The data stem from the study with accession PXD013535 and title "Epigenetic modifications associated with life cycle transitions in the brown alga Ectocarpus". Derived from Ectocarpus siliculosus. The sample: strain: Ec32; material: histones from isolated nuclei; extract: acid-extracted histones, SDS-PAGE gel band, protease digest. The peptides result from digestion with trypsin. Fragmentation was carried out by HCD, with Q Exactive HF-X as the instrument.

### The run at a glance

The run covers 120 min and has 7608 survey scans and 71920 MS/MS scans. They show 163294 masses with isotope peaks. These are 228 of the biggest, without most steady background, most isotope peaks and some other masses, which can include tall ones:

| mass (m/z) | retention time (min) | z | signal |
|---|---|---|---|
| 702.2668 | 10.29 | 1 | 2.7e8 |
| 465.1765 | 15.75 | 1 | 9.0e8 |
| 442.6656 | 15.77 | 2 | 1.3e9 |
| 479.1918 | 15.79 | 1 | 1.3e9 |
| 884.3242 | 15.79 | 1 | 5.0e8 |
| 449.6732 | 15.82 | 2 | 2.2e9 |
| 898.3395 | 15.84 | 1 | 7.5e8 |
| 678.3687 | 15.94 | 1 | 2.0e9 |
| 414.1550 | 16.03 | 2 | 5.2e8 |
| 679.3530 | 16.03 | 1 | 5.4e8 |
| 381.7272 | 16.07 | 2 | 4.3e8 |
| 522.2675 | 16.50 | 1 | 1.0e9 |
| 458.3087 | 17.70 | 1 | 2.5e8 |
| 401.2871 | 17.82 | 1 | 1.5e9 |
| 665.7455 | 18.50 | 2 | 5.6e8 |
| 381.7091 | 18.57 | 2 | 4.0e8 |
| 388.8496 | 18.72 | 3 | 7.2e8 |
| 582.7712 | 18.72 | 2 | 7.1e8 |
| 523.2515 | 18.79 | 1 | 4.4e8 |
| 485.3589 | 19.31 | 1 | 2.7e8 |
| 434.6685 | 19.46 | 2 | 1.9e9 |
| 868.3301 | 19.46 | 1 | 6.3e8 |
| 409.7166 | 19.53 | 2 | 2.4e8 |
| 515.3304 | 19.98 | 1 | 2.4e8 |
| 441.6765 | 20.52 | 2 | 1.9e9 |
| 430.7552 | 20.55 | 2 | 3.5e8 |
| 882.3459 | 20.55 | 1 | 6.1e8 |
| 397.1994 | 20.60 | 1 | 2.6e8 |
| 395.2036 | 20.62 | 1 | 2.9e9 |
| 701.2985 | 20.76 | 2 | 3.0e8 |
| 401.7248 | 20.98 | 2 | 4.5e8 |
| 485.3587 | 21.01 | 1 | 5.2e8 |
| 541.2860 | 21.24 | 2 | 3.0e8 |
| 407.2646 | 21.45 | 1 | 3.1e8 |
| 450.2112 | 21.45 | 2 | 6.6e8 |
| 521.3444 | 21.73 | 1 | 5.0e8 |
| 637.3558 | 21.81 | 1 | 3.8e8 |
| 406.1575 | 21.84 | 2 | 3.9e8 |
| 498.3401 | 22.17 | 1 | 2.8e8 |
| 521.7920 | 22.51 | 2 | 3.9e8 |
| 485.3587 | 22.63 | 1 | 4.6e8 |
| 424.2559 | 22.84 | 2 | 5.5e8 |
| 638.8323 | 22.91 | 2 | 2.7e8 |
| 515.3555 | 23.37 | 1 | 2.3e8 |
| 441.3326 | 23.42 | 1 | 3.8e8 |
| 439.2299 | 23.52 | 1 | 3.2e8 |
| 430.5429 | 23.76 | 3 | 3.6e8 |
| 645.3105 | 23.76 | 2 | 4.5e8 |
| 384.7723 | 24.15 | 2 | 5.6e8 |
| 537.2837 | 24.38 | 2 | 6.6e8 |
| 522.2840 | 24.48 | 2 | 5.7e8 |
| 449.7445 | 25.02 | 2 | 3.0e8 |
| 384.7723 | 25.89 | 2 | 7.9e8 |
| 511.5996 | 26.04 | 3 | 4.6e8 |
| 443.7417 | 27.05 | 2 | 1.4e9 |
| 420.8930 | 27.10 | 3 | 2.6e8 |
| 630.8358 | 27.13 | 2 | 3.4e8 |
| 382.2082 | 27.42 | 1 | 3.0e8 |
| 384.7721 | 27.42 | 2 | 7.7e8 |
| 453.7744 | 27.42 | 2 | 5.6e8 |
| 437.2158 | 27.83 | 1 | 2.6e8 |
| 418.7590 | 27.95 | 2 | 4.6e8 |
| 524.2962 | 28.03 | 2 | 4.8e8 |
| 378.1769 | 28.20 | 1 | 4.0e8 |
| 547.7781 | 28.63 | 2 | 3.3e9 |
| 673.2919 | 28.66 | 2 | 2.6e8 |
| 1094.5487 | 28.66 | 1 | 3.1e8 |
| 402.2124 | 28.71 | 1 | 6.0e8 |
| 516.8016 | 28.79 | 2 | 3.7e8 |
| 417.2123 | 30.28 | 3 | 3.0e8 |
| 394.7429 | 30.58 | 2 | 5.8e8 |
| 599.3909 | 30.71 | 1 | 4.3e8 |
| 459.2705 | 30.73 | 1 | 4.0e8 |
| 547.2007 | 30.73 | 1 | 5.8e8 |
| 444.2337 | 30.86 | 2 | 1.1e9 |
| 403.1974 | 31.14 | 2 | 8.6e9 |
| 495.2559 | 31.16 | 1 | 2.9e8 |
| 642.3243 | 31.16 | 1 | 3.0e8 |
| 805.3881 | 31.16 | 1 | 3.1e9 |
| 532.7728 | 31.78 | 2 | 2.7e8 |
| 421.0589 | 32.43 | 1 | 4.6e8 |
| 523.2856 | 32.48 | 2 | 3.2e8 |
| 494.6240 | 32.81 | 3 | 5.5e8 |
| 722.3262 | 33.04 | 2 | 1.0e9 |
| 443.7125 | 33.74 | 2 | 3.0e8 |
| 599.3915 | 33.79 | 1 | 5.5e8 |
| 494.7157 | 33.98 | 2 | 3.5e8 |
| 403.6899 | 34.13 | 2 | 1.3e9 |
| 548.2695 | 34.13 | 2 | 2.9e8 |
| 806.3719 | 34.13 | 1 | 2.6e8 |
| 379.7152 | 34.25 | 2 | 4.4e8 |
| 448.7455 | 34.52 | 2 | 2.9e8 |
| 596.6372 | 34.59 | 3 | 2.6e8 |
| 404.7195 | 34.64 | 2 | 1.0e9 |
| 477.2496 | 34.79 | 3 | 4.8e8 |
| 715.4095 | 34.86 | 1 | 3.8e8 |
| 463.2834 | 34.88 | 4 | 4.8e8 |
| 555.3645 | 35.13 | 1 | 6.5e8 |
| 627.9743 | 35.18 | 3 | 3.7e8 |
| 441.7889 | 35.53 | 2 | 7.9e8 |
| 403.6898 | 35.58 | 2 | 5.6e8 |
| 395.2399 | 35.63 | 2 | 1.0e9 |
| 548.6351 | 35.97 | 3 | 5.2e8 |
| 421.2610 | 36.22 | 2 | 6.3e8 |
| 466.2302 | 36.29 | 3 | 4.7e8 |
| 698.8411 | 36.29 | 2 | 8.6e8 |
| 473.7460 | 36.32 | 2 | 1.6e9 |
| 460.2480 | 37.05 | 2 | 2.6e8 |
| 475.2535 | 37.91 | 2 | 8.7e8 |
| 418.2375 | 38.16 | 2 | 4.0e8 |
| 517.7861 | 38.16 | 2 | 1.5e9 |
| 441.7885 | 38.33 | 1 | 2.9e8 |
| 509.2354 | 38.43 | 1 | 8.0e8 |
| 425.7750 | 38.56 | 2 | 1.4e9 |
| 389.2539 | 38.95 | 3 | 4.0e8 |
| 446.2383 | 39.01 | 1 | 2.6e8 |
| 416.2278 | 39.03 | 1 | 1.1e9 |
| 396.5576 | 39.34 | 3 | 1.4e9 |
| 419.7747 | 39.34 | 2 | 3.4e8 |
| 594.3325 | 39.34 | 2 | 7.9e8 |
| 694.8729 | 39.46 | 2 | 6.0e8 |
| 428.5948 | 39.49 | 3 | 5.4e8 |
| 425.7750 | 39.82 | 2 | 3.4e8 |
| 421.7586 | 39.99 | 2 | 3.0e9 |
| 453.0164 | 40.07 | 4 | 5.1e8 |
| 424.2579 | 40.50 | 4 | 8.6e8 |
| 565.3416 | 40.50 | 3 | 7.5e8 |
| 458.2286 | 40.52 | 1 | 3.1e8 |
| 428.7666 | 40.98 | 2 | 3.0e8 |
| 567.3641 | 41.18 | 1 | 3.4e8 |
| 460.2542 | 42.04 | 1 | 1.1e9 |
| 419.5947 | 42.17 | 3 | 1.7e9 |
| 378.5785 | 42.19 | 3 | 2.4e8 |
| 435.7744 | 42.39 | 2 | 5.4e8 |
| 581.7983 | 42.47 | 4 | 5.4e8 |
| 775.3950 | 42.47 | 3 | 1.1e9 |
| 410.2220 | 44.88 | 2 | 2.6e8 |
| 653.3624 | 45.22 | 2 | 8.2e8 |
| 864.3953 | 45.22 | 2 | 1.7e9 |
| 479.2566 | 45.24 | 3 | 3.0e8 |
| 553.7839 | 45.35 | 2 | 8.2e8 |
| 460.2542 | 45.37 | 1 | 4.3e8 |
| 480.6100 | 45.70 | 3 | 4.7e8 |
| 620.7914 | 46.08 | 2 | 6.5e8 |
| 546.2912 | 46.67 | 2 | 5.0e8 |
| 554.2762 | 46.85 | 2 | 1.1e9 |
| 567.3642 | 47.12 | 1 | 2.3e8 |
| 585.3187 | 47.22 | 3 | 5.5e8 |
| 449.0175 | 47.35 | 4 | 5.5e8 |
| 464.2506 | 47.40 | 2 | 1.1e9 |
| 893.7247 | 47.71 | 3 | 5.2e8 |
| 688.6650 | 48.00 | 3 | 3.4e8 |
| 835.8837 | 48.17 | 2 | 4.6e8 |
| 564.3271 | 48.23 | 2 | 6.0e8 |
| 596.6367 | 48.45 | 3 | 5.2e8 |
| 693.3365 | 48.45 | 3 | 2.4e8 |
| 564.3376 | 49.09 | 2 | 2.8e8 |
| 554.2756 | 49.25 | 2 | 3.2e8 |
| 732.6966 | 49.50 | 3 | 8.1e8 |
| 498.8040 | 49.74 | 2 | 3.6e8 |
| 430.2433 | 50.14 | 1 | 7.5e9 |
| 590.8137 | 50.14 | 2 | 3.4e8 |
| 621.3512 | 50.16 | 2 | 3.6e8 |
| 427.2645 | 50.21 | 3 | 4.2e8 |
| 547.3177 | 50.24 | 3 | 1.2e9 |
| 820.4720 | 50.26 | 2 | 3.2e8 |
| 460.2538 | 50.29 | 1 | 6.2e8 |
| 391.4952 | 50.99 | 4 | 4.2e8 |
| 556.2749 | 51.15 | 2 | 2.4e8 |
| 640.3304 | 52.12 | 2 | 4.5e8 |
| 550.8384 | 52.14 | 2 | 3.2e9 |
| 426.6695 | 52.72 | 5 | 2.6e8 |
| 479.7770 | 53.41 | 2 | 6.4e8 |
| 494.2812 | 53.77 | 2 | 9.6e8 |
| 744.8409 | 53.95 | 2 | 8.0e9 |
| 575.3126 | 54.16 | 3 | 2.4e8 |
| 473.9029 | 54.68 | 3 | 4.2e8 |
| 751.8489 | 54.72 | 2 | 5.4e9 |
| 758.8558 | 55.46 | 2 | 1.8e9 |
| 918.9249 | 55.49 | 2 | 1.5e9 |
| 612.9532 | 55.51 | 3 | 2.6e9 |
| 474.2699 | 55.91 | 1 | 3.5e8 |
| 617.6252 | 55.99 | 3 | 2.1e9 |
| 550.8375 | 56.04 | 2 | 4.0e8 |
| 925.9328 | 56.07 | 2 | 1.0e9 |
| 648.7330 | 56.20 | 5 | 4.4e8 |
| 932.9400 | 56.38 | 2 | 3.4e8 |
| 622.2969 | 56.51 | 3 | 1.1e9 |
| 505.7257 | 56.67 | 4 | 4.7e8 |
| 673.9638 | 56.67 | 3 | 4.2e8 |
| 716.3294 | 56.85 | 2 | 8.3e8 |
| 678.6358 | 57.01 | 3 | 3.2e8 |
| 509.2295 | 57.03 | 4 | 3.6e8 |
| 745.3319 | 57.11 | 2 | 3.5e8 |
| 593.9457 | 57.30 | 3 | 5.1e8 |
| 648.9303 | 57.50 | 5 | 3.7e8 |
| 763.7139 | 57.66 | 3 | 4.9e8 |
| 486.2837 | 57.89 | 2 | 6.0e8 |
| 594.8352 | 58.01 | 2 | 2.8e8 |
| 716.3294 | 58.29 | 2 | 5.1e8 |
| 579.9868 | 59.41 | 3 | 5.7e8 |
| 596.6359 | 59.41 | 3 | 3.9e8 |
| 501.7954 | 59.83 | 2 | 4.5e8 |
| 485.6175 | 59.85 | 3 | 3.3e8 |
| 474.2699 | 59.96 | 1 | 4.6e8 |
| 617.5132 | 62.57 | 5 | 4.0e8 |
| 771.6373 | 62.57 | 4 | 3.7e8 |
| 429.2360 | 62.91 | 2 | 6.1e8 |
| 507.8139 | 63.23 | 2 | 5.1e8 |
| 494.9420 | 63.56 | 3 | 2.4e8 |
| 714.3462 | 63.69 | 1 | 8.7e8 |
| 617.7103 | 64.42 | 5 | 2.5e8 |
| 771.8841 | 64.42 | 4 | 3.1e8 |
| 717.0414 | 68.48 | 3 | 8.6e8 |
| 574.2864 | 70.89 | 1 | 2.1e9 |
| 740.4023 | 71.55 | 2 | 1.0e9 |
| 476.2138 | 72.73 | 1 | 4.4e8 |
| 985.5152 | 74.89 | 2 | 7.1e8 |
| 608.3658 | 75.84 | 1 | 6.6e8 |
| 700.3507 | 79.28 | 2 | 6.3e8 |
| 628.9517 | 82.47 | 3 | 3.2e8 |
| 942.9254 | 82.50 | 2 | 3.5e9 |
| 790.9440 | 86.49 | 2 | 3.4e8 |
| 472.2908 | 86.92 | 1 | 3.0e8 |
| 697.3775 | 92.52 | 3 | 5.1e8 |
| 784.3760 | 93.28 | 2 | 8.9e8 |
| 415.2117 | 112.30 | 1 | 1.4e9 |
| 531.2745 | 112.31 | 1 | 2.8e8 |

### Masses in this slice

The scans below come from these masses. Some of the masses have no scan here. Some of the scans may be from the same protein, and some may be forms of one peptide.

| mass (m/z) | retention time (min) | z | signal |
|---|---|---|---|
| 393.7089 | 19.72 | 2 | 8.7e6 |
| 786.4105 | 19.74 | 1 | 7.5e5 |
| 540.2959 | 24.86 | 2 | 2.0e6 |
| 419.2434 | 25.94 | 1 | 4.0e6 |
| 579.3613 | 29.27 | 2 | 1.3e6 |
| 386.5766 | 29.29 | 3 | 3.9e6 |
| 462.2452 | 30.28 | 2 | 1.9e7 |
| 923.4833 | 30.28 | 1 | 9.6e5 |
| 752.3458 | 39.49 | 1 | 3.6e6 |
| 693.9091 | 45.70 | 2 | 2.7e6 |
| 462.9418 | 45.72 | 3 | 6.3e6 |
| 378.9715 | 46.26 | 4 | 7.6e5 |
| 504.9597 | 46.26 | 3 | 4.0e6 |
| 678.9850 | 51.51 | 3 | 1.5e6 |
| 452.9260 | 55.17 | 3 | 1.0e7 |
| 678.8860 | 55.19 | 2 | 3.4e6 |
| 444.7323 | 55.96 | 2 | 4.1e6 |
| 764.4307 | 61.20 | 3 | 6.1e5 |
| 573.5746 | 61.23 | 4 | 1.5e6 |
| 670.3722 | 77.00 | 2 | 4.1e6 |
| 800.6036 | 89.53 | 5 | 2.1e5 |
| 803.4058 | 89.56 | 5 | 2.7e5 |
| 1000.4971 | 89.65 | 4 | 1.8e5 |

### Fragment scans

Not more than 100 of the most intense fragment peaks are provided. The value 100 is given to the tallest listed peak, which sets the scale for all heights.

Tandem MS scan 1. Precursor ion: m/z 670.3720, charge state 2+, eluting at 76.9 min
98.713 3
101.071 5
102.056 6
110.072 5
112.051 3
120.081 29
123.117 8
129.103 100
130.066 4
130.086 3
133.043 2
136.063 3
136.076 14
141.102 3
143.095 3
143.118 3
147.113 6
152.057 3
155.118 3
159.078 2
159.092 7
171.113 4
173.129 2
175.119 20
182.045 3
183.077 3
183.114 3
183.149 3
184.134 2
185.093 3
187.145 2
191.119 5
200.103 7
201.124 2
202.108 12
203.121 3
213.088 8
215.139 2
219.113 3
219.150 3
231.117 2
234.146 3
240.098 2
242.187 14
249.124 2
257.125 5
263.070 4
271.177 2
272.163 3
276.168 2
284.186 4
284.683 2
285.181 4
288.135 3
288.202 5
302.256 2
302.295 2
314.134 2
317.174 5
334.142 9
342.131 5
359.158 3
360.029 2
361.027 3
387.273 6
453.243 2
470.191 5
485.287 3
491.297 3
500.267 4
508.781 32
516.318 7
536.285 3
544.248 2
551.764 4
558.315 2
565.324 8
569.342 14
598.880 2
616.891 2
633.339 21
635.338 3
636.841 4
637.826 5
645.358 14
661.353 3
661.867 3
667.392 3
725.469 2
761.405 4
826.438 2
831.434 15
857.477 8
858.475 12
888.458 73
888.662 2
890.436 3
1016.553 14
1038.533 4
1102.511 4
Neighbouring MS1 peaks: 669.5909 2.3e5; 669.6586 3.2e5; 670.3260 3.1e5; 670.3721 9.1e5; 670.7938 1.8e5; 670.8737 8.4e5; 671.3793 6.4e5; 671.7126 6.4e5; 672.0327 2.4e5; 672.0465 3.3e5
Assignment: (-17.03)-QVIKGWEEVLR (confidence 0.99)
Source protein: peptidylprolyl isomerase (Esi_0002_0313, D7FQE6)
Fragment assignments: 888.458 (y7); 508.781 (y8++); 175.119 (y1); 831.434 (y6); 1016.553 (y8); 645.358 (y5); 565.324 (y9++); 516.318 (y4); 159.092 (imm. W); 102.056 (imm. E); 387.273 (y3); 101.071 (imm. Q); 288.202 (y2); 500.267 (y8-NH3++); 183.114 (a2); 491.297 (b5-H2O); 485.287 (int(IKGW)); 661.867 (parent-NH3++); 271.177 (y2-NH3)
Probable co-eluting peptide: AQGLTWFTPDEQPLM(+15.99)TR/3 at m/z 669.66, with 200.103 (b2); 257.125 (b3); 276.168 (y2); 536.285 (y4); 633.339 (y5); 890.436 (y7)

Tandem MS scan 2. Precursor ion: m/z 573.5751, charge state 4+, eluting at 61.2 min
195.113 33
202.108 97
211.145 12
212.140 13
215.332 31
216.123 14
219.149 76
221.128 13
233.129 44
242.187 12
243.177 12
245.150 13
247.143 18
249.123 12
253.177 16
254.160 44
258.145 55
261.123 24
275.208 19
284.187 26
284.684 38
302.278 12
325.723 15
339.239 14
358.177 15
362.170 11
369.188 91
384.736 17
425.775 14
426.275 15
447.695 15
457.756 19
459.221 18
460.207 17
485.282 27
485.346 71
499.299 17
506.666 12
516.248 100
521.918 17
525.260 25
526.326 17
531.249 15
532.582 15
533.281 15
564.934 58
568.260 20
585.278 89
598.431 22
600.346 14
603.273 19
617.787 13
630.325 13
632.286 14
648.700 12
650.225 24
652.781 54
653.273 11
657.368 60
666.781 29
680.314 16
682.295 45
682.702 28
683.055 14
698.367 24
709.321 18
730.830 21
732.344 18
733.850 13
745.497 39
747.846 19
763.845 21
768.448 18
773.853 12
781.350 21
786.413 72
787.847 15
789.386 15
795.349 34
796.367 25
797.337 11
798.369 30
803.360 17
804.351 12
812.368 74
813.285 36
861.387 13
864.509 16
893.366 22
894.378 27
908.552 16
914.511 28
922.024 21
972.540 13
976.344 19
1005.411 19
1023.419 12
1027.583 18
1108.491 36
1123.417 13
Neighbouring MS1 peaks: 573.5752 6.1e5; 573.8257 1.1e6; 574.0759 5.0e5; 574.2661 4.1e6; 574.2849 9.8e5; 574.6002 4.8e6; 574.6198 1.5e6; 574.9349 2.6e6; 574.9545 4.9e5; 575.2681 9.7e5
Assignment: VFTTDGGVKFIVLKEGTGPVAR (confidence 0.99)
Source protein: peptidylprolyl isomerase (Esi_0002_0313, D7FQE6)
Fragment assignments: 219.149 (a2); 786.413 (y8); 657.368 (y7); 682.702 (b20+++); 914.511 (y9); 922.024 (y18++); 603.273 (b6-H2O); 457.756 (y9++); 1027.583 (y10); 247.143 (b2); 499.299 (y5); 864.509 (y17++); 600.346 (y6); 972.540 (y19++); 648.700 (y19+++)

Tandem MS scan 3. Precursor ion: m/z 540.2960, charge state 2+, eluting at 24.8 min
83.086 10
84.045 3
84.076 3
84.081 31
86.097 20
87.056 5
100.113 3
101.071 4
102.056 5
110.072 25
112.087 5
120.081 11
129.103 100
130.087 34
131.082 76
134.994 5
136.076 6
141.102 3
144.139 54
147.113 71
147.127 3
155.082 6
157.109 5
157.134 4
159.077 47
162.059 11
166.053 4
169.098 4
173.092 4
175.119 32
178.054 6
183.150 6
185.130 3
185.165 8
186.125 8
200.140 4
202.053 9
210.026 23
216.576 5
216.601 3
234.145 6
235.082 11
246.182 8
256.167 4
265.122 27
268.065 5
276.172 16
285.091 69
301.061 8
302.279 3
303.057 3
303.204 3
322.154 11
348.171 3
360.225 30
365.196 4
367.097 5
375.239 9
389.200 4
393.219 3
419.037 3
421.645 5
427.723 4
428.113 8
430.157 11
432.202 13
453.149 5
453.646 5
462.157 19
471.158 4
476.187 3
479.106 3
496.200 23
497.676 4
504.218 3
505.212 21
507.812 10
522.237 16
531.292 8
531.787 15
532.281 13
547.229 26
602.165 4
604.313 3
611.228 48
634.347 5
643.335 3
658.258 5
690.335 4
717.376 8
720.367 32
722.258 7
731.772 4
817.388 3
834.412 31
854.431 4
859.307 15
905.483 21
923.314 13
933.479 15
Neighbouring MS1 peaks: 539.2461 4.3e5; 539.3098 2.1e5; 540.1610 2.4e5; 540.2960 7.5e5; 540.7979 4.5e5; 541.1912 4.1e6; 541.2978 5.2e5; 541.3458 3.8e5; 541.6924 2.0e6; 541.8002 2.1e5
Assignment: RVFTTDGGVK (confidence 0.90)
Source protein: peptidylprolyl isomerase (Esi_0002_0313, D7FQE6)
Fragment assignments: 129.103 (y1-H2O); 147.113 (y1); 130.087 (y1-NH3); 720.367 (b6); 834.412 (b8); 84.081 (imm. K-NH3); 360.225 (y4); 905.483 (y9-H2O); 933.479 (b9); 531.787 (parent-NH3++); 120.081 (imm. F); 531.292 (parent-H2O++); 246.182 (y2); 112.087 (imm. R-NH3); 389.200 (b7++); 817.388 (b8-NH3); 303.204 (y3)

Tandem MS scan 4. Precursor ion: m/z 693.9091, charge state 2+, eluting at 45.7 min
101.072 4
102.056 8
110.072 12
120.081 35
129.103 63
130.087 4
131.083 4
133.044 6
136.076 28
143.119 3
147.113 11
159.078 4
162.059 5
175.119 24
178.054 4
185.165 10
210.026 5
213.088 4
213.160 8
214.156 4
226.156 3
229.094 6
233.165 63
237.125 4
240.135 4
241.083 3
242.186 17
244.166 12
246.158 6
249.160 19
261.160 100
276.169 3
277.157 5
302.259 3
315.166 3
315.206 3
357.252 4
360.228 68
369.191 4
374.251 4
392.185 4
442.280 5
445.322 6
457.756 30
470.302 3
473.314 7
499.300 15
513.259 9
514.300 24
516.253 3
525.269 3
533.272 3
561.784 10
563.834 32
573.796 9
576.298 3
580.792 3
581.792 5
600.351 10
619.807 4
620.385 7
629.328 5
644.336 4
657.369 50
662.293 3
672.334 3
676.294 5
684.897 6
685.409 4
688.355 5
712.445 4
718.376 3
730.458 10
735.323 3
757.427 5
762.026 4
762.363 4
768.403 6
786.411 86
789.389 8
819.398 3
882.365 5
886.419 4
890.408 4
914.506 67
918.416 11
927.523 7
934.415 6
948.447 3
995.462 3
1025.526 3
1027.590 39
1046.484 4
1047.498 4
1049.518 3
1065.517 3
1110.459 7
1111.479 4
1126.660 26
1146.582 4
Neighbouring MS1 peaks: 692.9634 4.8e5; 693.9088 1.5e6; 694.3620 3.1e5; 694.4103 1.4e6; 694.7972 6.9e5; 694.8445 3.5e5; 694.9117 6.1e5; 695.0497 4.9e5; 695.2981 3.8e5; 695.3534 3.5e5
Compared with scan 2, the neutral mass is about 904.47 Da lighter. Recurring here: that scan's y5, y6, y7, y8, y9, y9++ and y10.
Assignment: FIVLKEGTGPVAR (confidence 0.99)
Source protein: peptidylprolyl isomerase (Esi_0002_0313, D7FQE6)
Fragment assignments: 261.160 (b2); 786.411 (y8); 360.228 (b3); 914.506 (y9); 233.165 (a2); 657.369 (y7); 1027.590 (y10); 120.081 (imm. F); 563.834 (y11++); 457.756 (y9++); 1126.660 (y11); 175.119 (y1); 514.300 (y10++); 242.186 (int(LK)); 499.300 (y5); 730.458 (b6); 600.351 (y6); 185.165 (int(IV-CO)); 102.056 (imm. E); 213.160 (int(IV)); 473.314 (b4); 927.523 (b9-H2O); 445.322 (a4); 684.897 (parent-H2O++); 246.158 (y2); 768.403 (y8-H2O); 442.280 (y4); 131.083 (int(GT-CO)); 159.078 (int(GT)); 712.445 (b6-H2O); 470.302 (int(VLKE)); 315.166 (int(KEG))

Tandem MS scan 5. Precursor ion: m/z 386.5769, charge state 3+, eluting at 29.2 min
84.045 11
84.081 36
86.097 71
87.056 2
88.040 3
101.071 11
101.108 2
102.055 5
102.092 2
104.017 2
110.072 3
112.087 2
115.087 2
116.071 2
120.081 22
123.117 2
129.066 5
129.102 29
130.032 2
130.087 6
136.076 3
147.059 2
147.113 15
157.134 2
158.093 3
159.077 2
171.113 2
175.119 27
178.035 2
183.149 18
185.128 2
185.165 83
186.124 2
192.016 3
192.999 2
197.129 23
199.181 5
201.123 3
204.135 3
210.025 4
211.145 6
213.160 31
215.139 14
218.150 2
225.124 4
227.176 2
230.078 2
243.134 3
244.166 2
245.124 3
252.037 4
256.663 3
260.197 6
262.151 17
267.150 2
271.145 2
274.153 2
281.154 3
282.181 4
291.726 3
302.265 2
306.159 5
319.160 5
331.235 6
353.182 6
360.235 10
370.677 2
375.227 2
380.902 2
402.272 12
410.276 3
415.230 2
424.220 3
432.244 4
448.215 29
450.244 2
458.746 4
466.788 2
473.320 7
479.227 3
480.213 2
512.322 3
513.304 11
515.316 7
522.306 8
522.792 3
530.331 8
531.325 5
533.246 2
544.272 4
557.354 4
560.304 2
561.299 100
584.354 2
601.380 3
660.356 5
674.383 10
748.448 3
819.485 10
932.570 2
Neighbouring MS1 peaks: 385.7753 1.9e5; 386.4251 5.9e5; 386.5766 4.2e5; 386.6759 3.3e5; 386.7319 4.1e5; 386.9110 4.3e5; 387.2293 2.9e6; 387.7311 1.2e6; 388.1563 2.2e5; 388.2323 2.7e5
Assignment: KPIAFQLGKR (confidence 0.99)
Source protein: peptidylprolyl isomerase (Esi_0002_0313, D7FQE6)
Fragment assignments: 86.097 (imm. L/I); 84.081 (imm. K-NH3); 175.119 (y1); 197.129 (b4-NH3++); 120.081 (imm. F); 84.045 (imm. Q-NH3); 101.071 (imm. Q); 819.485 (y7); 360.235 (y3); 473.320 (y4); 515.316 (y9++); 282.181 (int(PIA)); 158.093 (y1-NH3); 748.448 (y6); 410.276 (b4); 601.380 (y5); 466.788 (y8++); 112.087 (imm. R-NH3); 932.570 (y8); 101.108 (a1); 380.902 (parent-NH3+++); 584.354 (y5-NH3)

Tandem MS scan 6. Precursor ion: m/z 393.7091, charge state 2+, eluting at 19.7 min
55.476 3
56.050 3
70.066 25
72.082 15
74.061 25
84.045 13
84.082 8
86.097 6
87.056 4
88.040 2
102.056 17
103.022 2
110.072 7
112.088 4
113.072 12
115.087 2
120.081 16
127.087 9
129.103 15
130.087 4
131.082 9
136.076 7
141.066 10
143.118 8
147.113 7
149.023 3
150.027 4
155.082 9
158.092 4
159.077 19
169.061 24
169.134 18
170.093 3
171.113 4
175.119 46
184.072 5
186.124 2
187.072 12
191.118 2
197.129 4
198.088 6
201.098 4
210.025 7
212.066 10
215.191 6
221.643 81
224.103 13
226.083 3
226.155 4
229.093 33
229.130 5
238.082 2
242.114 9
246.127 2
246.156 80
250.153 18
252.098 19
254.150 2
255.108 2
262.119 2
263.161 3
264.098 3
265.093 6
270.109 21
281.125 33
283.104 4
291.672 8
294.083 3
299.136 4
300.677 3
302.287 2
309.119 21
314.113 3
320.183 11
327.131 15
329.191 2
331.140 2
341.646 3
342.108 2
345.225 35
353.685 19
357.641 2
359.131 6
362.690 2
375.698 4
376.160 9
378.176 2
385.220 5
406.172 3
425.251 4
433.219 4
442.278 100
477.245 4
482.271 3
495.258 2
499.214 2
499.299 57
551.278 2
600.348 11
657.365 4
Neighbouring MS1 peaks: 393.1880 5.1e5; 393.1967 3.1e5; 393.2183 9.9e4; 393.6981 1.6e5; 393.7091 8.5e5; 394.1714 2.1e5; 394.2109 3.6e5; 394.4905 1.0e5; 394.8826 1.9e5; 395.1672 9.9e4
Relative to scan 4, the neutral mass is about 600.40 Da lighter. Shared peaks include that scan's y1, y2, y4, y5, y6 and y7.
Assignment: EGTGPVAR (confidence 0.98)
Source protein: peptidylprolyl isomerase (Esi_0002_0313, D7FQE6)
Fragment assignments: 442.278 (y4); 221.643 (y4++); 246.156 (y2); 499.299 (y5); 175.119 (y1); 345.225 (y3); 70.066 (imm. P); 74.061 (imm. T); 169.061 (b2-H2O); 270.109 (b3-H2O); 159.077 (a2); 169.134 (int(PV-CO)); 250.153 (y5++); 102.056 (a1); 327.131 (b4-H2O); 72.082 (imm. V); 84.045 (imm. E-H2O); 187.072 (b2); 320.183 (y7-H2O++); 600.348 (y6); 155.082 (int(GP)); 127.087 (int(GP-CO)); 143.118 (int(VA-CO)); 291.672 (y6-H2O++); 229.130 (y2-NH3); 158.092 (y1-NH3); 657.365 (y7); 197.129 (int(PV)); 112.088 (imm. R-NH3); 171.113 (int(VA)); 425.251 (y4-NH3); 300.677 (y6++); 482.271 (y5-NH3); 329.191 (y7++); 254.150 (int(GPV))

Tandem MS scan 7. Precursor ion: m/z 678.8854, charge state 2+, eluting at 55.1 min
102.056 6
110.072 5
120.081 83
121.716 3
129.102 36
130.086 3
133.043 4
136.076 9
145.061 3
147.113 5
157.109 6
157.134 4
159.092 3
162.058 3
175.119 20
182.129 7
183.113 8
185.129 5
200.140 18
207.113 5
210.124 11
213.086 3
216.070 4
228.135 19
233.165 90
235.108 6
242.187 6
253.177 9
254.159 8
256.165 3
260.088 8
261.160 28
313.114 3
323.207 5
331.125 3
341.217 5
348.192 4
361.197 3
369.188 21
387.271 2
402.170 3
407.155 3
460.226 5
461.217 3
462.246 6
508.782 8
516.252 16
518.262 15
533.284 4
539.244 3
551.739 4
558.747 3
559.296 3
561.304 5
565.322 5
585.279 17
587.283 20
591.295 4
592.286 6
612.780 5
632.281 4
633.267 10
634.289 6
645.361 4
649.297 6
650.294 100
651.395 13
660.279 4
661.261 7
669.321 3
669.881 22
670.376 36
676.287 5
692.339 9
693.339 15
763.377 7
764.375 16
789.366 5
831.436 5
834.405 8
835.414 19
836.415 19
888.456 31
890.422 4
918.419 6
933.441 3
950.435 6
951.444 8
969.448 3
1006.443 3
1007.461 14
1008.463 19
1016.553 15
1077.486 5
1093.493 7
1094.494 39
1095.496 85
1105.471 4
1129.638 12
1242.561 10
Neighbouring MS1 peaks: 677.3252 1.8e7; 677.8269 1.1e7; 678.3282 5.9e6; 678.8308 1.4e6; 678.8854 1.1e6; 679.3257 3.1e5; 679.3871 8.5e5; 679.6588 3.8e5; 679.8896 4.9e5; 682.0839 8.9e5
Relative to scan 1, the neutral mass is about 17.03 Da heavier. Shared peaks include that scan's y1, y3, y5, y6, y7, y8, y8++ and y9++.
Assignment: QVIKGWEEVLR (confidence 0.99)
Source protein: peptidylprolyl isomerase (Esi_0002_0313, D7FQE6)
Fragment assignments: 670.376 (parent-NH3++); 888.456 (y7); 669.881 (parent-H2O++); 175.119 (y1); 228.135 (b2); 200.140 (a2); 1016.553 (y8); 1129.638 (y9); 210.124 (b2-H2O); 508.782 (y8++); 157.109 (y1-H2O); 102.056 (imm. E); 565.322 (y9++); 831.436 (y6); 323.207 (b3-H2O); 341.217 (b3); 645.361 (y5); 159.092 (imm. W); 387.271 (y3)

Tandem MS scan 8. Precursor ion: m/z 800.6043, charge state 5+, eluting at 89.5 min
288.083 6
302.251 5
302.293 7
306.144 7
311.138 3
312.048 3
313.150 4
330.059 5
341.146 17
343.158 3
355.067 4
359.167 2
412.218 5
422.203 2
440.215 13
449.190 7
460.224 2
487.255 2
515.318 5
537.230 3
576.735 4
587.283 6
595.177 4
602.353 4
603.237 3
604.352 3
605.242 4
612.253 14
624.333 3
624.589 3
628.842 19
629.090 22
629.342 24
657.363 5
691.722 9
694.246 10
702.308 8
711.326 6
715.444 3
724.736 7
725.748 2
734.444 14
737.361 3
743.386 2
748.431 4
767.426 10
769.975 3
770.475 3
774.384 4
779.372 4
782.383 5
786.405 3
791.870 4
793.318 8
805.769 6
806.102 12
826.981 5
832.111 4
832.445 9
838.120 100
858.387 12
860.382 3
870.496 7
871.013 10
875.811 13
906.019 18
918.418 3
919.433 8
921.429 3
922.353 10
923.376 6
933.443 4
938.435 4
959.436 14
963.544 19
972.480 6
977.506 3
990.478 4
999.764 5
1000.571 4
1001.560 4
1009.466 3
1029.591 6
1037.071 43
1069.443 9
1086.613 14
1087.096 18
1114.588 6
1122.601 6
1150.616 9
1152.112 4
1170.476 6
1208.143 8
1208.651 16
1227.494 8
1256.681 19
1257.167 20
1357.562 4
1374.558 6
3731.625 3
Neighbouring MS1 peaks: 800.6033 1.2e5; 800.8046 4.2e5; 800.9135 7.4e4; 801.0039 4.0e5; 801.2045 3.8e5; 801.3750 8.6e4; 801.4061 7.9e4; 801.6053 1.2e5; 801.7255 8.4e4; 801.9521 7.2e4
Assignment: DGDFC(+57.02)VVEFTGFLPDGAVFDASNAPGRKPIAFQLGKR (confidence 0.99)
Source protein: peptidylprolyl isomerase (Esi_0002_0313, D7FQE6)
Fragment assignments: 838.120 (y24+++); 1037.071 (y19++); 963.544 (y18++); 1256.681 (y24++); 906.019 (y17++); 341.146 (int(PDGA)); 1208.651 (y23++ isotope); 1086.613 (y20++); 734.444 (y13++); 875.811 (y25+++); 440.215 (int(PDGAV)); 806.102 (y23+++ isotope); 767.426 (y22+++); 922.353 (b8); 694.246 (b6); 691.722 (y19+++); 1150.616 (y22++); 1069.443 (b9); 1227.494 (b11); 793.318 (b7); 1208.143 (y23++); 306.144 (int(FTG)); 724.736 (y20+++); 870.496 (y16++); 1374.558 (b12); 1170.476 (b10); 805.769 (y23+++); 587.283 (int(PDGAVF)); 288.083 (b3); 826.981 (y15++); 515.318 (y9++); 595.177 (b5); 748.431 (y21+++); 770.475 (y14++ isotope); 343.158 (int(DGAV)); 769.975 (y14++); 604.352 (y17+++)

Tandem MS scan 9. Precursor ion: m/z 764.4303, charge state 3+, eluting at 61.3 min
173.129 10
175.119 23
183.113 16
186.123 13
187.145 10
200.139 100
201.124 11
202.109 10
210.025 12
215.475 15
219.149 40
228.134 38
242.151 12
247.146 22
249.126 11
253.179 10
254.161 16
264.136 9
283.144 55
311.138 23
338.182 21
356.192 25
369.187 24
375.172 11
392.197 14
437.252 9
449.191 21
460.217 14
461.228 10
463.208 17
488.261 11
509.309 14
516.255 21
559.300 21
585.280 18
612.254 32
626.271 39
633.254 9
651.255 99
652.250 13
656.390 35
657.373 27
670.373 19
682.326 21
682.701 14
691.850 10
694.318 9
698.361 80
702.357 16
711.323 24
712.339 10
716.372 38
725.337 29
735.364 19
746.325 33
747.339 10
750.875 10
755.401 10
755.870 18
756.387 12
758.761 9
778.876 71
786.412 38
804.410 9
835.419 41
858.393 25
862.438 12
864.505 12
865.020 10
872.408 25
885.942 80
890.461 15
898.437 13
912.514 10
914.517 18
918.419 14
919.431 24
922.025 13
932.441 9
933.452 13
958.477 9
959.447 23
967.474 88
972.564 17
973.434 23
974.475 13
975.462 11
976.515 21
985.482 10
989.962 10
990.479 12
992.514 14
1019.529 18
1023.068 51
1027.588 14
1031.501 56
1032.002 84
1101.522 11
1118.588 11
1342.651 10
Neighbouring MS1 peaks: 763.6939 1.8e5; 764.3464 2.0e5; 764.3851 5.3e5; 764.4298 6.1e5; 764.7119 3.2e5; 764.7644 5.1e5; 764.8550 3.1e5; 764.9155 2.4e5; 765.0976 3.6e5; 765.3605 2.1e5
The same neutral mass as scan 2, at another charge and at about the same time. Recurring here: that scan's b2, y7, y8, y9, y10, y17++ and y18++.
Assignment: VFTTDGGVKFIVLKEGTGPVAR (confidence 0.90)
Source protein: peptidylprolyl isomerase (Esi_0002_0313, D7FQE6)
Fragment assignments: 1023.068 (y20++); 219.149 (a2); 786.412 (y8); 657.373 (y7); 175.119 (y1); 247.146 (b2); 914.517 (y9); 972.564 (y19++); 1027.588 (y10); 922.025 (y18++); 864.505 (y17++); 758.761 (parent-NH3+++)

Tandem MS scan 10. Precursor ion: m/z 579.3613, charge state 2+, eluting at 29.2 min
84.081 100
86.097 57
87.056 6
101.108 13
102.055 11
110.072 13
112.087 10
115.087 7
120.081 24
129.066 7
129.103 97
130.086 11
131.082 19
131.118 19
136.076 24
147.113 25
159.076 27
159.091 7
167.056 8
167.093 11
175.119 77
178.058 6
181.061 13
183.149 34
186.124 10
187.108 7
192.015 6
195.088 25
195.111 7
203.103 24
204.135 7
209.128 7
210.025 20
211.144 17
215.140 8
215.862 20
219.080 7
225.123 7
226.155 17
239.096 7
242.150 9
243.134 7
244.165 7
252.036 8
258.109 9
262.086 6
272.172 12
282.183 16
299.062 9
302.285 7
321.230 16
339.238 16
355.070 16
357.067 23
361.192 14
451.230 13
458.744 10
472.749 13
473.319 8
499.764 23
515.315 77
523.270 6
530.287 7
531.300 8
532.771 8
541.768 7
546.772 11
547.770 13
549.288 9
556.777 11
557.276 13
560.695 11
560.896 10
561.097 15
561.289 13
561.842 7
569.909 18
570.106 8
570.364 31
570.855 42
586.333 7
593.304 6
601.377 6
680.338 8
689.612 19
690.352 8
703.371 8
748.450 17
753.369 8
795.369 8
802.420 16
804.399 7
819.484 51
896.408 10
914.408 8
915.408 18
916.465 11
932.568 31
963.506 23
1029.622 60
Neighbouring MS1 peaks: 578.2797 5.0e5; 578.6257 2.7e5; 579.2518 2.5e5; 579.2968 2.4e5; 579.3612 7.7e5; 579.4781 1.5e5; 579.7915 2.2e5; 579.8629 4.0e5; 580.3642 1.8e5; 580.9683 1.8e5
The same neutral mass as scan 5, in a different charge state and at about the same time. Shared peaks include that scan's y1, y4, y5, y6, y7, y8 and y9++.
Assignment: KPIAFQLGKR (confidence 0.99)
Source protein: peptidylprolyl isomerase (Esi_0002_0313, D7FQE6)
Fragment assignments: 84.081 (imm. K-NH3); 175.119 (y1); 515.315 (y9++); 1029.622 (y9); 86.097 (imm. L/I); 819.484 (y7); 570.855 (parent-NH3++); 570.364 (parent-H2O++); 932.568 (y8); 120.081 (imm. F); 226.155 (b2); 748.450 (y6); 339.238 (b3); 282.183 (int(PIA)); 321.230 (b3-H2O); 101.108 (a1); 112.087 (imm. R-NH3); 473.319 (y4); 209.128 (b2-NH3); 601.377 (y5)

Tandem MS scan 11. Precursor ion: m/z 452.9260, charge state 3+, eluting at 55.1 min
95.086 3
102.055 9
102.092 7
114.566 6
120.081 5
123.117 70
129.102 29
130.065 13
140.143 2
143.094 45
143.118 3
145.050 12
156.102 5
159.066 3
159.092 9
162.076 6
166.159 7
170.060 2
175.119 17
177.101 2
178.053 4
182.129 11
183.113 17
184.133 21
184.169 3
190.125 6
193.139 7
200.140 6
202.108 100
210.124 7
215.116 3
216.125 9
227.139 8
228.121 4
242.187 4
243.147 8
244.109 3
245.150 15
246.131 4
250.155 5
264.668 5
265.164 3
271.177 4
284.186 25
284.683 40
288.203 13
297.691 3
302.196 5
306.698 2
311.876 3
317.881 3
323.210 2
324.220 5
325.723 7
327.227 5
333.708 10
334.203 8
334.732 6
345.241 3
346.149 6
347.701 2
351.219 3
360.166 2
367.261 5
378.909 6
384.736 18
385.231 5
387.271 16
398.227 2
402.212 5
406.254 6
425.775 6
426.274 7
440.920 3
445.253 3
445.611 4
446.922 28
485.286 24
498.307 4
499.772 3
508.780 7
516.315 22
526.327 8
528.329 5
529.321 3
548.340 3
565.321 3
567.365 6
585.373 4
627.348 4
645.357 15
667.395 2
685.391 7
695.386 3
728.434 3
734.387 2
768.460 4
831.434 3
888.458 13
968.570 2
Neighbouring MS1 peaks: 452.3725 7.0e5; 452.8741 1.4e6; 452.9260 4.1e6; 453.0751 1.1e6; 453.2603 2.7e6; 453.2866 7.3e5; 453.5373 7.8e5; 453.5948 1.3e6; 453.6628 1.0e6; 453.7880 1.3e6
Same neutral mass as scan 7, in a different charge state and at about the same time. Shared peaks include scan 7's y1, y3, y5, y6, y7, y8++ and y9++.
Assignment: QVIKGWEEVLR (confidence 0.99)
Source protein: peptidylprolyl isomerase (Esi_0002_0313, D7FQE6)
Fragment assignments: 446.922 (parent-H2O+++); 485.286 (int(IKGW)); 516.315 (y4); 175.119 (y1); 387.271 (y3); 645.357 (y5); 888.458 (y7); 288.203 (y2); 159.092 (imm. W); 102.055 (imm. E); 508.780 (y8++); 210.124 (b2-H2O); 200.140 (a2); 627.348 (y5-H2O); 271.177 (y2-NH3); 498.307 (y4-H2O); 565.321 (y9++); 695.386 (b6-NH3); 499.772 (y8-H2O++); 831.434 (y6); 323.210 (b3-H2O)

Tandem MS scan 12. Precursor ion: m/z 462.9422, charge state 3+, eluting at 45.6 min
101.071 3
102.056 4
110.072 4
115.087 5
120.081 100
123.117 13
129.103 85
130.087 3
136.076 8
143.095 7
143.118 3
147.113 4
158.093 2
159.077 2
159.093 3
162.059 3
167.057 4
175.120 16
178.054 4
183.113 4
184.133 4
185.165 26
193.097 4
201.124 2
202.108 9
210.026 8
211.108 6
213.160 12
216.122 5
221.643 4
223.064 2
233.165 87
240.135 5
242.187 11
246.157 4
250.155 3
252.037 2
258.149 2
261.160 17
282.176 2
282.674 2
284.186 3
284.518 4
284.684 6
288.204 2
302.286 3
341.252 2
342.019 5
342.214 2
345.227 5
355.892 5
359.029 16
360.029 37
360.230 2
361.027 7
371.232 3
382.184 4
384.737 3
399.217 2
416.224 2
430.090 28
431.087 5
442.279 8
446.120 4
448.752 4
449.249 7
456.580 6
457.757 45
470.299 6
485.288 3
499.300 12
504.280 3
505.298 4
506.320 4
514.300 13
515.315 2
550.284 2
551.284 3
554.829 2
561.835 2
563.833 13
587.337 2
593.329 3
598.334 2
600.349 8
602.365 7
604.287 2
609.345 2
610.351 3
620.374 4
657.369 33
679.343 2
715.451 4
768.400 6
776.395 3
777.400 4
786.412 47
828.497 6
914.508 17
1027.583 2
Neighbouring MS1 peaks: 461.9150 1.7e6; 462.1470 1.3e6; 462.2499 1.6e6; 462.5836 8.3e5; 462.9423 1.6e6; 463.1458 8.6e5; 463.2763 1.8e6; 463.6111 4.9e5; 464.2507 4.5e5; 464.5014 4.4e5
Same neutral mass as scan 4, at another charge and at about the same time. Shared peaks include that scan's y6, y7, y8, y9, y9++, y10, y10++ and y11++.
Assignment: FIVLKEGTGPVAR (confidence 0.99)
Source protein: peptidylprolyl isomerase (Esi_0002_0313, D7FQE6)
Fragment assignments: 120.081 (imm. F); 233.165 (a2); 786.412 (y8); 457.757 (y9++); 657.369 (y7); 185.165 (int(IV-CO)); 261.160 (b2); 914.508 (y9); 175.120 (y1); 563.833 (y11++); 514.300 (y10++); 499.300 (y5); 213.160 (int(IV)); 242.187 (int(LK)); 600.349 (y6); 442.279 (y4); 449.249 (y9-NH3++); 768.400 (y8-H2O); 470.299 (int(VLKE)); 345.227 (y3); 246.157 (y2); 102.056 (imm. E); 221.643 (y4++); 620.374 (y12++); 448.752 (y9-H2O++); 505.298 (y10-H2O++); 250.155 (y5++); 371.232 (int(LKE)); 1027.583 (y10); 554.829 (y11-H2O++); 360.230 (b3); 159.077 (int(GT)); 158.093 (y1-NH3)

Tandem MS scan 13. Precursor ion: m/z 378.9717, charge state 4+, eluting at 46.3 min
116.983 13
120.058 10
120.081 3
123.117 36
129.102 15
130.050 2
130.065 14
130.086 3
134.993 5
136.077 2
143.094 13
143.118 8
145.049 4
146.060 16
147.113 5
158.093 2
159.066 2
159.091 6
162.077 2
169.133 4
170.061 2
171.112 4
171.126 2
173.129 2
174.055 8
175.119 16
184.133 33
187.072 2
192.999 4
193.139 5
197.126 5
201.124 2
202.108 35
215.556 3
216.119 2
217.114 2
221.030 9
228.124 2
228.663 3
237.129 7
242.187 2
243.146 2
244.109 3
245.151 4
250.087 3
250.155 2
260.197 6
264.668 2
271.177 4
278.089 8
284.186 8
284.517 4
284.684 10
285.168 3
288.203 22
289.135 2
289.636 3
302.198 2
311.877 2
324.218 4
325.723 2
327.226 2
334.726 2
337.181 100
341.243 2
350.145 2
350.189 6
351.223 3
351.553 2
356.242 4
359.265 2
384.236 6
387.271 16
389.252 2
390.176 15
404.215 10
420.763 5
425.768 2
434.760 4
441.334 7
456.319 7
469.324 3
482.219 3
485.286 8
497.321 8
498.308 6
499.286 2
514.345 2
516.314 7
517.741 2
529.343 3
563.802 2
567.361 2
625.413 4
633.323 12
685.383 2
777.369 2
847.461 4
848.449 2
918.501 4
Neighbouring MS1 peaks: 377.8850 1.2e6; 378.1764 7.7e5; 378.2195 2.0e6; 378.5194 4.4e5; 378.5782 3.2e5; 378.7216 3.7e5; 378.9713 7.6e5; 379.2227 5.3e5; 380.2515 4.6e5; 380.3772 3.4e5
Compared with scan 7, the neutral mass is about 156.10 Da heavier. Recurring here: that scan's y1 and y3. Moved by the same mass: that scan's b2 to 384.236 (b3 here), b3 to 497.321 (b4 here).
Assignment: RQVIKGWEEVLR (confidence 0.99)
Source protein: peptidylprolyl isomerase (Esi_0002_0313, D7FQE6)
Fragment assignments: 288.203 (y2); 175.119 (y1); 387.271 (y3); 497.321 (b4); 516.314 (y4); 159.091 (imm. W); 384.236 (b3); 498.308 (y4-H2O); 271.177 (y2-NH3); 625.413 (b5); 434.760 (b7++); 356.242 (a3); 285.168 (b2); 469.324 (a4); 499.286 (b8++); 158.093 (y1-NH3); 563.802 (b9++)

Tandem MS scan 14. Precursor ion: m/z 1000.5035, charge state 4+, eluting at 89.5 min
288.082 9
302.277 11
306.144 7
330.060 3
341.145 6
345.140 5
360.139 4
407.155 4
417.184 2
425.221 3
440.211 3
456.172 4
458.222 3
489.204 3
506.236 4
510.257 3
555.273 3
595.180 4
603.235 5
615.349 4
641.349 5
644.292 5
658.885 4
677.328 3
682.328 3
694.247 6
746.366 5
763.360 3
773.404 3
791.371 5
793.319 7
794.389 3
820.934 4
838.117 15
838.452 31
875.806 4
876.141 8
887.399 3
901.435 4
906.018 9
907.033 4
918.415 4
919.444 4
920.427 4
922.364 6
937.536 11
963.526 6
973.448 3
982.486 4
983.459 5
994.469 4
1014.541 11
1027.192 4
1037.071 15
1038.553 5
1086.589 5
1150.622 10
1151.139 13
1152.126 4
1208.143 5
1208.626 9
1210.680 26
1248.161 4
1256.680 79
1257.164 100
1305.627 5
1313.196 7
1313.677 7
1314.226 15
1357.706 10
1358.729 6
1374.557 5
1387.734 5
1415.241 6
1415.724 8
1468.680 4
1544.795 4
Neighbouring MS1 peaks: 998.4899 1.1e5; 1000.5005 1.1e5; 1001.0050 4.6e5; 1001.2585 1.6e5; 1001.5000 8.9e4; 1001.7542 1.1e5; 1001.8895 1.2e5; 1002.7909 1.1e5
The same neutral mass as scan 8, in a different charge state and at about the same time. The peaks in common include that scan's y18++, y19++, y20++, y22++, y23++, y24++, y24+++ and y25+++.
Assignment: DGDFC(+57.02)VVEFTGFLPDGAVFDASNAPGRKPIAFQLGKR (confidence 0.90)
Source protein: peptidylprolyl isomerase (Esi_0002_0313, D7FQE6)
Fragment assignments: 1256.680 (y24++); 838.452 (y24+++ isotope); 1037.071 (y19++); 838.117 (y24+++); 1150.622 (y22++); 288.082 (b3); 906.018 (y17++); 876.141 (y25+++ isotope); 793.319 (b7); 1313.196 (y25++); 306.144 (int(FTG)); 922.364 (b8); 694.247 (b6); 963.526 (y18++); 1415.241 (y27++); 341.145 (int(PDGA)); 1374.557 (b12); 1086.589 (y20++); 1208.143 (y23++); 595.180 (b5); 1248.161 (y24-NH3++); 875.806 (y25+++); 440.211 (int(PDGAV))

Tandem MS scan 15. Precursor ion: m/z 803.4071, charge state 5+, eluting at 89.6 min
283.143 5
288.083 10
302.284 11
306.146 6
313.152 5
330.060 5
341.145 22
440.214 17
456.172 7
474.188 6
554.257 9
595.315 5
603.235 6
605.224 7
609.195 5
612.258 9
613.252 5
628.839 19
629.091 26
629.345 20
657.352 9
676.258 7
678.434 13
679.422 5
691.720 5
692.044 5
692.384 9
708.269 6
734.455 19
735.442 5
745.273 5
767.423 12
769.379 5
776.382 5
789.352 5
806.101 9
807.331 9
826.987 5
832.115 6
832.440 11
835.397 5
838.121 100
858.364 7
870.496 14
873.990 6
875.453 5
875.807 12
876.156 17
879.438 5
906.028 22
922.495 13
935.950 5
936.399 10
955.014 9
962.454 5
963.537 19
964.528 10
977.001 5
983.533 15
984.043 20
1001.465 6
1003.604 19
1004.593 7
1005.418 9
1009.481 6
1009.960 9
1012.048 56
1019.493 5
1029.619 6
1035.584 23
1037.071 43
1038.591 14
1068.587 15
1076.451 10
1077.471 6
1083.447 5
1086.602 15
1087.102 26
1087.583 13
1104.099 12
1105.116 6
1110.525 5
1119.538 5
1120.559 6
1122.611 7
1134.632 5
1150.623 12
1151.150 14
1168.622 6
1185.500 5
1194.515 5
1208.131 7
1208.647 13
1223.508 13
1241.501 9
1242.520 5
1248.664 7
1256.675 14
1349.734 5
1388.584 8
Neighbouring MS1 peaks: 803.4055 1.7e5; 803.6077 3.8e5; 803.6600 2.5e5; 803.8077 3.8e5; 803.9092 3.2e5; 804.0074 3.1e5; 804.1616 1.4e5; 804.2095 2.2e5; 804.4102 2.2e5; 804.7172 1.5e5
Against scan 8, this peptide measures about 14.01 Da heavier. Recurring here: that scan's y19+++, y20++, y22++, y22+++, y23++, y24++, y24+++ and y25+++. Shifted by that mass: that scan's b5 to 609.195, b6 to 708.269, b7 to 807.331, b9 to 1083.447, b11 to 1241.501.
Assignment: DGDFC(+71.04)VVEFTGFLPDGAVFDASNAPGRKPIAFQLGKR (confidence 0.70); else other (confidence 0.30)
Source protein: peptidylprolyl isomerase (Esi_0002_0313, D7FQE6), if the peptide is right
Fragment assignments: 838.121 (y24+++); 1037.071 (y19++); 1087.102 (y20++ isotope); 341.145 (int(PDGA)); 906.028 (y17++); 963.537 (y18++); 734.455 (y13++); 440.214 (int(PDGAV)); 1086.602 (y20++); 1256.675 (y24++); 870.496 (y16++); 1223.508 (b11-H2O); 767.423 (y22+++); 1150.623 (y22++); 875.807 (y25+++); 288.083 (b3); 1241.501 (b11); 955.014 (y18-NH3++); 807.331 (b7); 1388.584 (b12); 1208.131 (y23++); 708.269 (b6); 306.146 (int(FTG)); 1029.619 (y9); 826.987 (y15++); 609.195 (b5); 1083.447 (b9); 691.720 (y19+++)

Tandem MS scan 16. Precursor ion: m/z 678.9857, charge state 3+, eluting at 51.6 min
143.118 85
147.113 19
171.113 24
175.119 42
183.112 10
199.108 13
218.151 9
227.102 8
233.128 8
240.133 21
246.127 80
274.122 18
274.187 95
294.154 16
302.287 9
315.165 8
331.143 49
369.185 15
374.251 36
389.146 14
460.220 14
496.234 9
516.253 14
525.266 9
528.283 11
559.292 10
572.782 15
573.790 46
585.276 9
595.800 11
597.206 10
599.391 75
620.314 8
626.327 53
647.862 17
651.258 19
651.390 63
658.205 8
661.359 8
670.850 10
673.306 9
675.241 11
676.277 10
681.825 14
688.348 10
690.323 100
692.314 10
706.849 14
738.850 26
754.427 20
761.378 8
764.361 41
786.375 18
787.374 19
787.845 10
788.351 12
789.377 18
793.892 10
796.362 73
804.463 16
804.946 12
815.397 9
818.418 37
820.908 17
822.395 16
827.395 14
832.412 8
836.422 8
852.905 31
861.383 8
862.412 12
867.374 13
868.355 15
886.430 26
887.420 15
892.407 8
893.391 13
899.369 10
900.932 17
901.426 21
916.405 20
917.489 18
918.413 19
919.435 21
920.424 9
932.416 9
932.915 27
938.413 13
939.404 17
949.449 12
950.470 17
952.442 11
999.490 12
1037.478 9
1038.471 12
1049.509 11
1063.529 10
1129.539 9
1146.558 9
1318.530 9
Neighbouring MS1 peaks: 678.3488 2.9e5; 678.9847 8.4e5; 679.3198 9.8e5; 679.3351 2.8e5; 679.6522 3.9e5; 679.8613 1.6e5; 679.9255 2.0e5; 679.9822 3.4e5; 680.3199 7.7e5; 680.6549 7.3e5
Assignment: GIC(+57.02)IDNGDC(+57.02)LVKPGM(+15.99)DVR (confidence 0.99)
Source protein: peptidylprolyl isomerase (Esi_0002_0313, D7FQE6)
Fragment assignments: 690.323 (y6); 274.187 (y2); 143.118 (a2); 796.362 (y14++); 626.327 (y6-CH4SO); 331.143 (b3); 175.119 (y1); 764.361 (y14-CH4SO++); 818.418 (y7); 852.905 (y15++); 932.915 (y16++); 738.850 (y13++); 171.113 (b2); 917.489 (y8); 820.908 (y15-CH4SO++); 389.146 (int(C(+57.02)ID)); 681.825 (y12++); 706.849 (y13-CH4SO++); 788.351 (y14-NH3++ isotope); 595.800 (y10++); 787.845 (y14-NH3++)

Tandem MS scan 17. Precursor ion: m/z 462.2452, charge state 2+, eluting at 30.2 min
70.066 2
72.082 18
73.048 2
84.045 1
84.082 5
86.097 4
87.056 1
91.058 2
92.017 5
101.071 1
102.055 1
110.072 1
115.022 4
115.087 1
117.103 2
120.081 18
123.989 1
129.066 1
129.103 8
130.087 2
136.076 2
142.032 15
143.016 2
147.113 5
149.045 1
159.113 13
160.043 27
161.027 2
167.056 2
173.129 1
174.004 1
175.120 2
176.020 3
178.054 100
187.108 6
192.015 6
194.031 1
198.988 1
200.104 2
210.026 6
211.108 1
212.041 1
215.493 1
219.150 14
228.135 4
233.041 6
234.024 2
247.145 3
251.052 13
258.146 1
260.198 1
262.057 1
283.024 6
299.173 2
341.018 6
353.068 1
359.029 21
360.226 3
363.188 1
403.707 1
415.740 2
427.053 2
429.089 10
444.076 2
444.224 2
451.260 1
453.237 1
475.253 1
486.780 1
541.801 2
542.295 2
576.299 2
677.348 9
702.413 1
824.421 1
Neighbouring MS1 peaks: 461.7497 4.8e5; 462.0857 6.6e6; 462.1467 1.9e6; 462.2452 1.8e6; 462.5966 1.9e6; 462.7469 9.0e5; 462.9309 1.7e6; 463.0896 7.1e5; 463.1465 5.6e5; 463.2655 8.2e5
Assignment: VFTTDGGVK (confidence 0.99)
Source protein: peptidylprolyl isomerase (Esi_0002_0313, D7FQE6)
Fragment assignments: 72.082 (imm. V); 120.081 (imm. F); 219.150 (a2); 677.348 (y7); 129.103 (y1-H2O); 147.113 (y1); 84.082 (imm. K-NH3); 360.226 (y4); 247.145 (b2); 130.087 (y1-NH3); 576.299 (y6); 824.421 (y8); 453.237 (parent-H2O++); 403.707 (y8-H2O++); 475.253 (y5)

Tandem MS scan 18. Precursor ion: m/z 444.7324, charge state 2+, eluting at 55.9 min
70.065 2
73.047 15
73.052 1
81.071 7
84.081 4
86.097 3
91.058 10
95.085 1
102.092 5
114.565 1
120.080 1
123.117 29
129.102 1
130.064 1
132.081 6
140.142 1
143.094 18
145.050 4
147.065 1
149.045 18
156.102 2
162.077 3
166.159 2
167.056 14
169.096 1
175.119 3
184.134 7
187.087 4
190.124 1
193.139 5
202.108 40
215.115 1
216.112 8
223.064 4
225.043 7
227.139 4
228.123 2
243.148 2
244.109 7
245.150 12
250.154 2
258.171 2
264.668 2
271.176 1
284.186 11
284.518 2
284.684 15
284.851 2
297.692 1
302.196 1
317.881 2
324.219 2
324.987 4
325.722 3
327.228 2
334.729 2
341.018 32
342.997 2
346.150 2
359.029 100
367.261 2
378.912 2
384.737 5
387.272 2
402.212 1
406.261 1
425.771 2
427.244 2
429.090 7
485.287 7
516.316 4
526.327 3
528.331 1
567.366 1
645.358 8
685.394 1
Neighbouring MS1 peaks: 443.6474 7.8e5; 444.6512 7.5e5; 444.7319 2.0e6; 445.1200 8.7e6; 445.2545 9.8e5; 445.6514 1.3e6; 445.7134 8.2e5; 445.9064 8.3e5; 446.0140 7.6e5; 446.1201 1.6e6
Assignment: GWEEVLR (confidence 0.35); else other (confidence 0.65)
Source protein: peptidylprolyl isomerase (Esi_0002_0313, D7FQE6), if the peptide is right
Fragment assignments: 645.358 (y5); 216.112 (a2); 244.109 (b2); 516.316 (y4); 86.097 (imm. L/I); 175.119 (y1); 387.272 (y3); 271.176 (y2-NH3)

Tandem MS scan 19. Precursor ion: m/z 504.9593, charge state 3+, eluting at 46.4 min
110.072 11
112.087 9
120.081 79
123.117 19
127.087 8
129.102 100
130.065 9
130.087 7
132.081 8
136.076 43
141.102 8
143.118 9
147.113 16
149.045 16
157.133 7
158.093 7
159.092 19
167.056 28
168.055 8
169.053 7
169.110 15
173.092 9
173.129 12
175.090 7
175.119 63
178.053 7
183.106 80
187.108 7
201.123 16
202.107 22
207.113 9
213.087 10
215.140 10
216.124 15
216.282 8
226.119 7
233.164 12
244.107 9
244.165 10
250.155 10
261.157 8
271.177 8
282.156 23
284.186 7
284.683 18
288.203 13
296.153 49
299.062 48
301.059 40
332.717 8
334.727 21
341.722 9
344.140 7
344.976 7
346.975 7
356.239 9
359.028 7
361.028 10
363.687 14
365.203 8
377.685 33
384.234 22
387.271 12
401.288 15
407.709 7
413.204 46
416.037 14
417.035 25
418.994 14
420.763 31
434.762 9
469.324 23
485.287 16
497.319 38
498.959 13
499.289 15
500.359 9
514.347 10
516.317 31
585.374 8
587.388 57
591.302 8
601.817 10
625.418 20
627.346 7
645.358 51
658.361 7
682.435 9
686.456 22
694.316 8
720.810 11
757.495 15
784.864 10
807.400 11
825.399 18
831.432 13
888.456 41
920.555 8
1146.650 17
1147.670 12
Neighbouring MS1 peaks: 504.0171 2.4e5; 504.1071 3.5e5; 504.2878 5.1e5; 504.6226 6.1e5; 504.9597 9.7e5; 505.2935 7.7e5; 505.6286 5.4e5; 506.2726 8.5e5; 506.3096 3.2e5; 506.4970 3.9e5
The same neutral mass as scan 13, in a different charge state and at about the same time. The peaks in common include that scan's b4, b5, b7++, b8++, y1, y2, y3 and y4.
Assignment: RQVIKGWEEVLR (confidence 0.99)
Source protein: peptidylprolyl isomerase (Esi_0002_0313, D7FQE6)
Fragment assignments: 175.119 (y1); 645.358 (y5); 888.456 (y7); 497.319 (b4); 516.317 (y4); 469.324 (a4); 384.234 (b3); 625.418 (b5); 159.092 (imm. W); 485.287 (int(IKGW)); 499.289 (b8++); 831.432 (y6); 498.959 (parent-H2O+++); 288.203 (y2); 387.271 (y3); 341.722 (b6++); 434.762 (b7++); 356.239 (a3); 112.087 (imm. R-NH3); 682.435 (b6); 271.177 (y2-NH3); 332.717 (b6-H2O++); 407.709 (y6-NH3++); 158.093 (y1-NH3); 627.346 (y5-H2O)

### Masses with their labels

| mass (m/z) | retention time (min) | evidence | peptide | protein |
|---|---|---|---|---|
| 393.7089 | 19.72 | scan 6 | EGTGPVAR | peptidylprolyl isomerase (D7FQE6) |
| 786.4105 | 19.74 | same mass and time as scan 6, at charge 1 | EGTGPVAR | peptidylprolyl isomerase (D7FQE6) |
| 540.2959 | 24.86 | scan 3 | RVFTTDGGVK | peptidylprolyl isomerase (D7FQE6) |
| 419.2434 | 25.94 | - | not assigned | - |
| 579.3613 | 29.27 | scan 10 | KPIAFQLGKR | peptidylprolyl isomerase (D7FQE6) |
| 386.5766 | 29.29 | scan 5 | KPIAFQLGKR | peptidylprolyl isomerase (D7FQE6) |
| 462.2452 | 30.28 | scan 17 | VFTTDGGVK | peptidylprolyl isomerase (D7FQE6) |
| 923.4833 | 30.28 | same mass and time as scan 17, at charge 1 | VFTTDGGVK | peptidylprolyl isomerase (D7FQE6) |
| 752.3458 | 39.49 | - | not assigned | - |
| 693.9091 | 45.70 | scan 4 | FIVLKEGTGPVAR | peptidylprolyl isomerase (D7FQE6) |
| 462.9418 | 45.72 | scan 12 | FIVLKEGTGPVAR | peptidylprolyl isomerase (D7FQE6) |
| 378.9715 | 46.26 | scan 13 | RQVIKGWEEVLR | peptidylprolyl isomerase (D7FQE6) |
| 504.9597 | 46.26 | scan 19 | RQVIKGWEEVLR | peptidylprolyl isomerase (D7FQE6) |
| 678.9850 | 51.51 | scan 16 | GIC(+57.02)IDNGDC(+57.02)LVKPGM(+15.99)DVR | peptidylprolyl isomerase (D7FQE6) |
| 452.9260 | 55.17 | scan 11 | QVIKGWEEVLR | peptidylprolyl isomerase (D7FQE6) |
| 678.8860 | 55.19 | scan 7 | QVIKGWEEVLR | peptidylprolyl isomerase (D7FQE6) |
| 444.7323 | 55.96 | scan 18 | GWEEVLR (only a guess) | peptidylprolyl isomerase (D7FQE6), if the peptide is right |
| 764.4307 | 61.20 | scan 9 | VFTTDGGVKFIVLKEGTGPVAR | peptidylprolyl isomerase (D7FQE6) |
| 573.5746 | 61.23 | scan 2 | VFTTDGGVKFIVLKEGTGPVAR | peptidylprolyl isomerase (D7FQE6) |
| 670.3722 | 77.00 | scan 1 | (-17.03)-QVIKGWEEVLR | peptidylprolyl isomerase (D7FQE6) |
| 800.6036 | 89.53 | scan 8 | DGDFC(+57.02)VVEFTGFLPDGAVFDASNAPGRKPIAFQLGKR | peptidylprolyl isomerase (D7FQE6) |
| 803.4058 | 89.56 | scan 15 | DGDFC(+71.04)VVEFTGFLPDGAVFDASNAPGRKPIAFQLGKR (uncertain) | peptidylprolyl isomerase (D7FQE6), if the peptide is right |
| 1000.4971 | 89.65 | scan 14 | DGDFC(+57.02)VVEFTGFLPDGAVFDASNAPGRKPIAFQLGKR | peptidylprolyl isomerase (D7FQE6) |

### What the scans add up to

- Scans 1, 2, 3, 4, 5, 6, 7, 8, 9, 10, 11, 12, 13, 14, 16, 17 and 19: 10 peptides of peptidylprolyl isomerase (Esi_0002_0313, D7FQE6). These scans cover residues 49-119 and 141-158 of its 170 residues. Scans 15 and 18 may belong here too.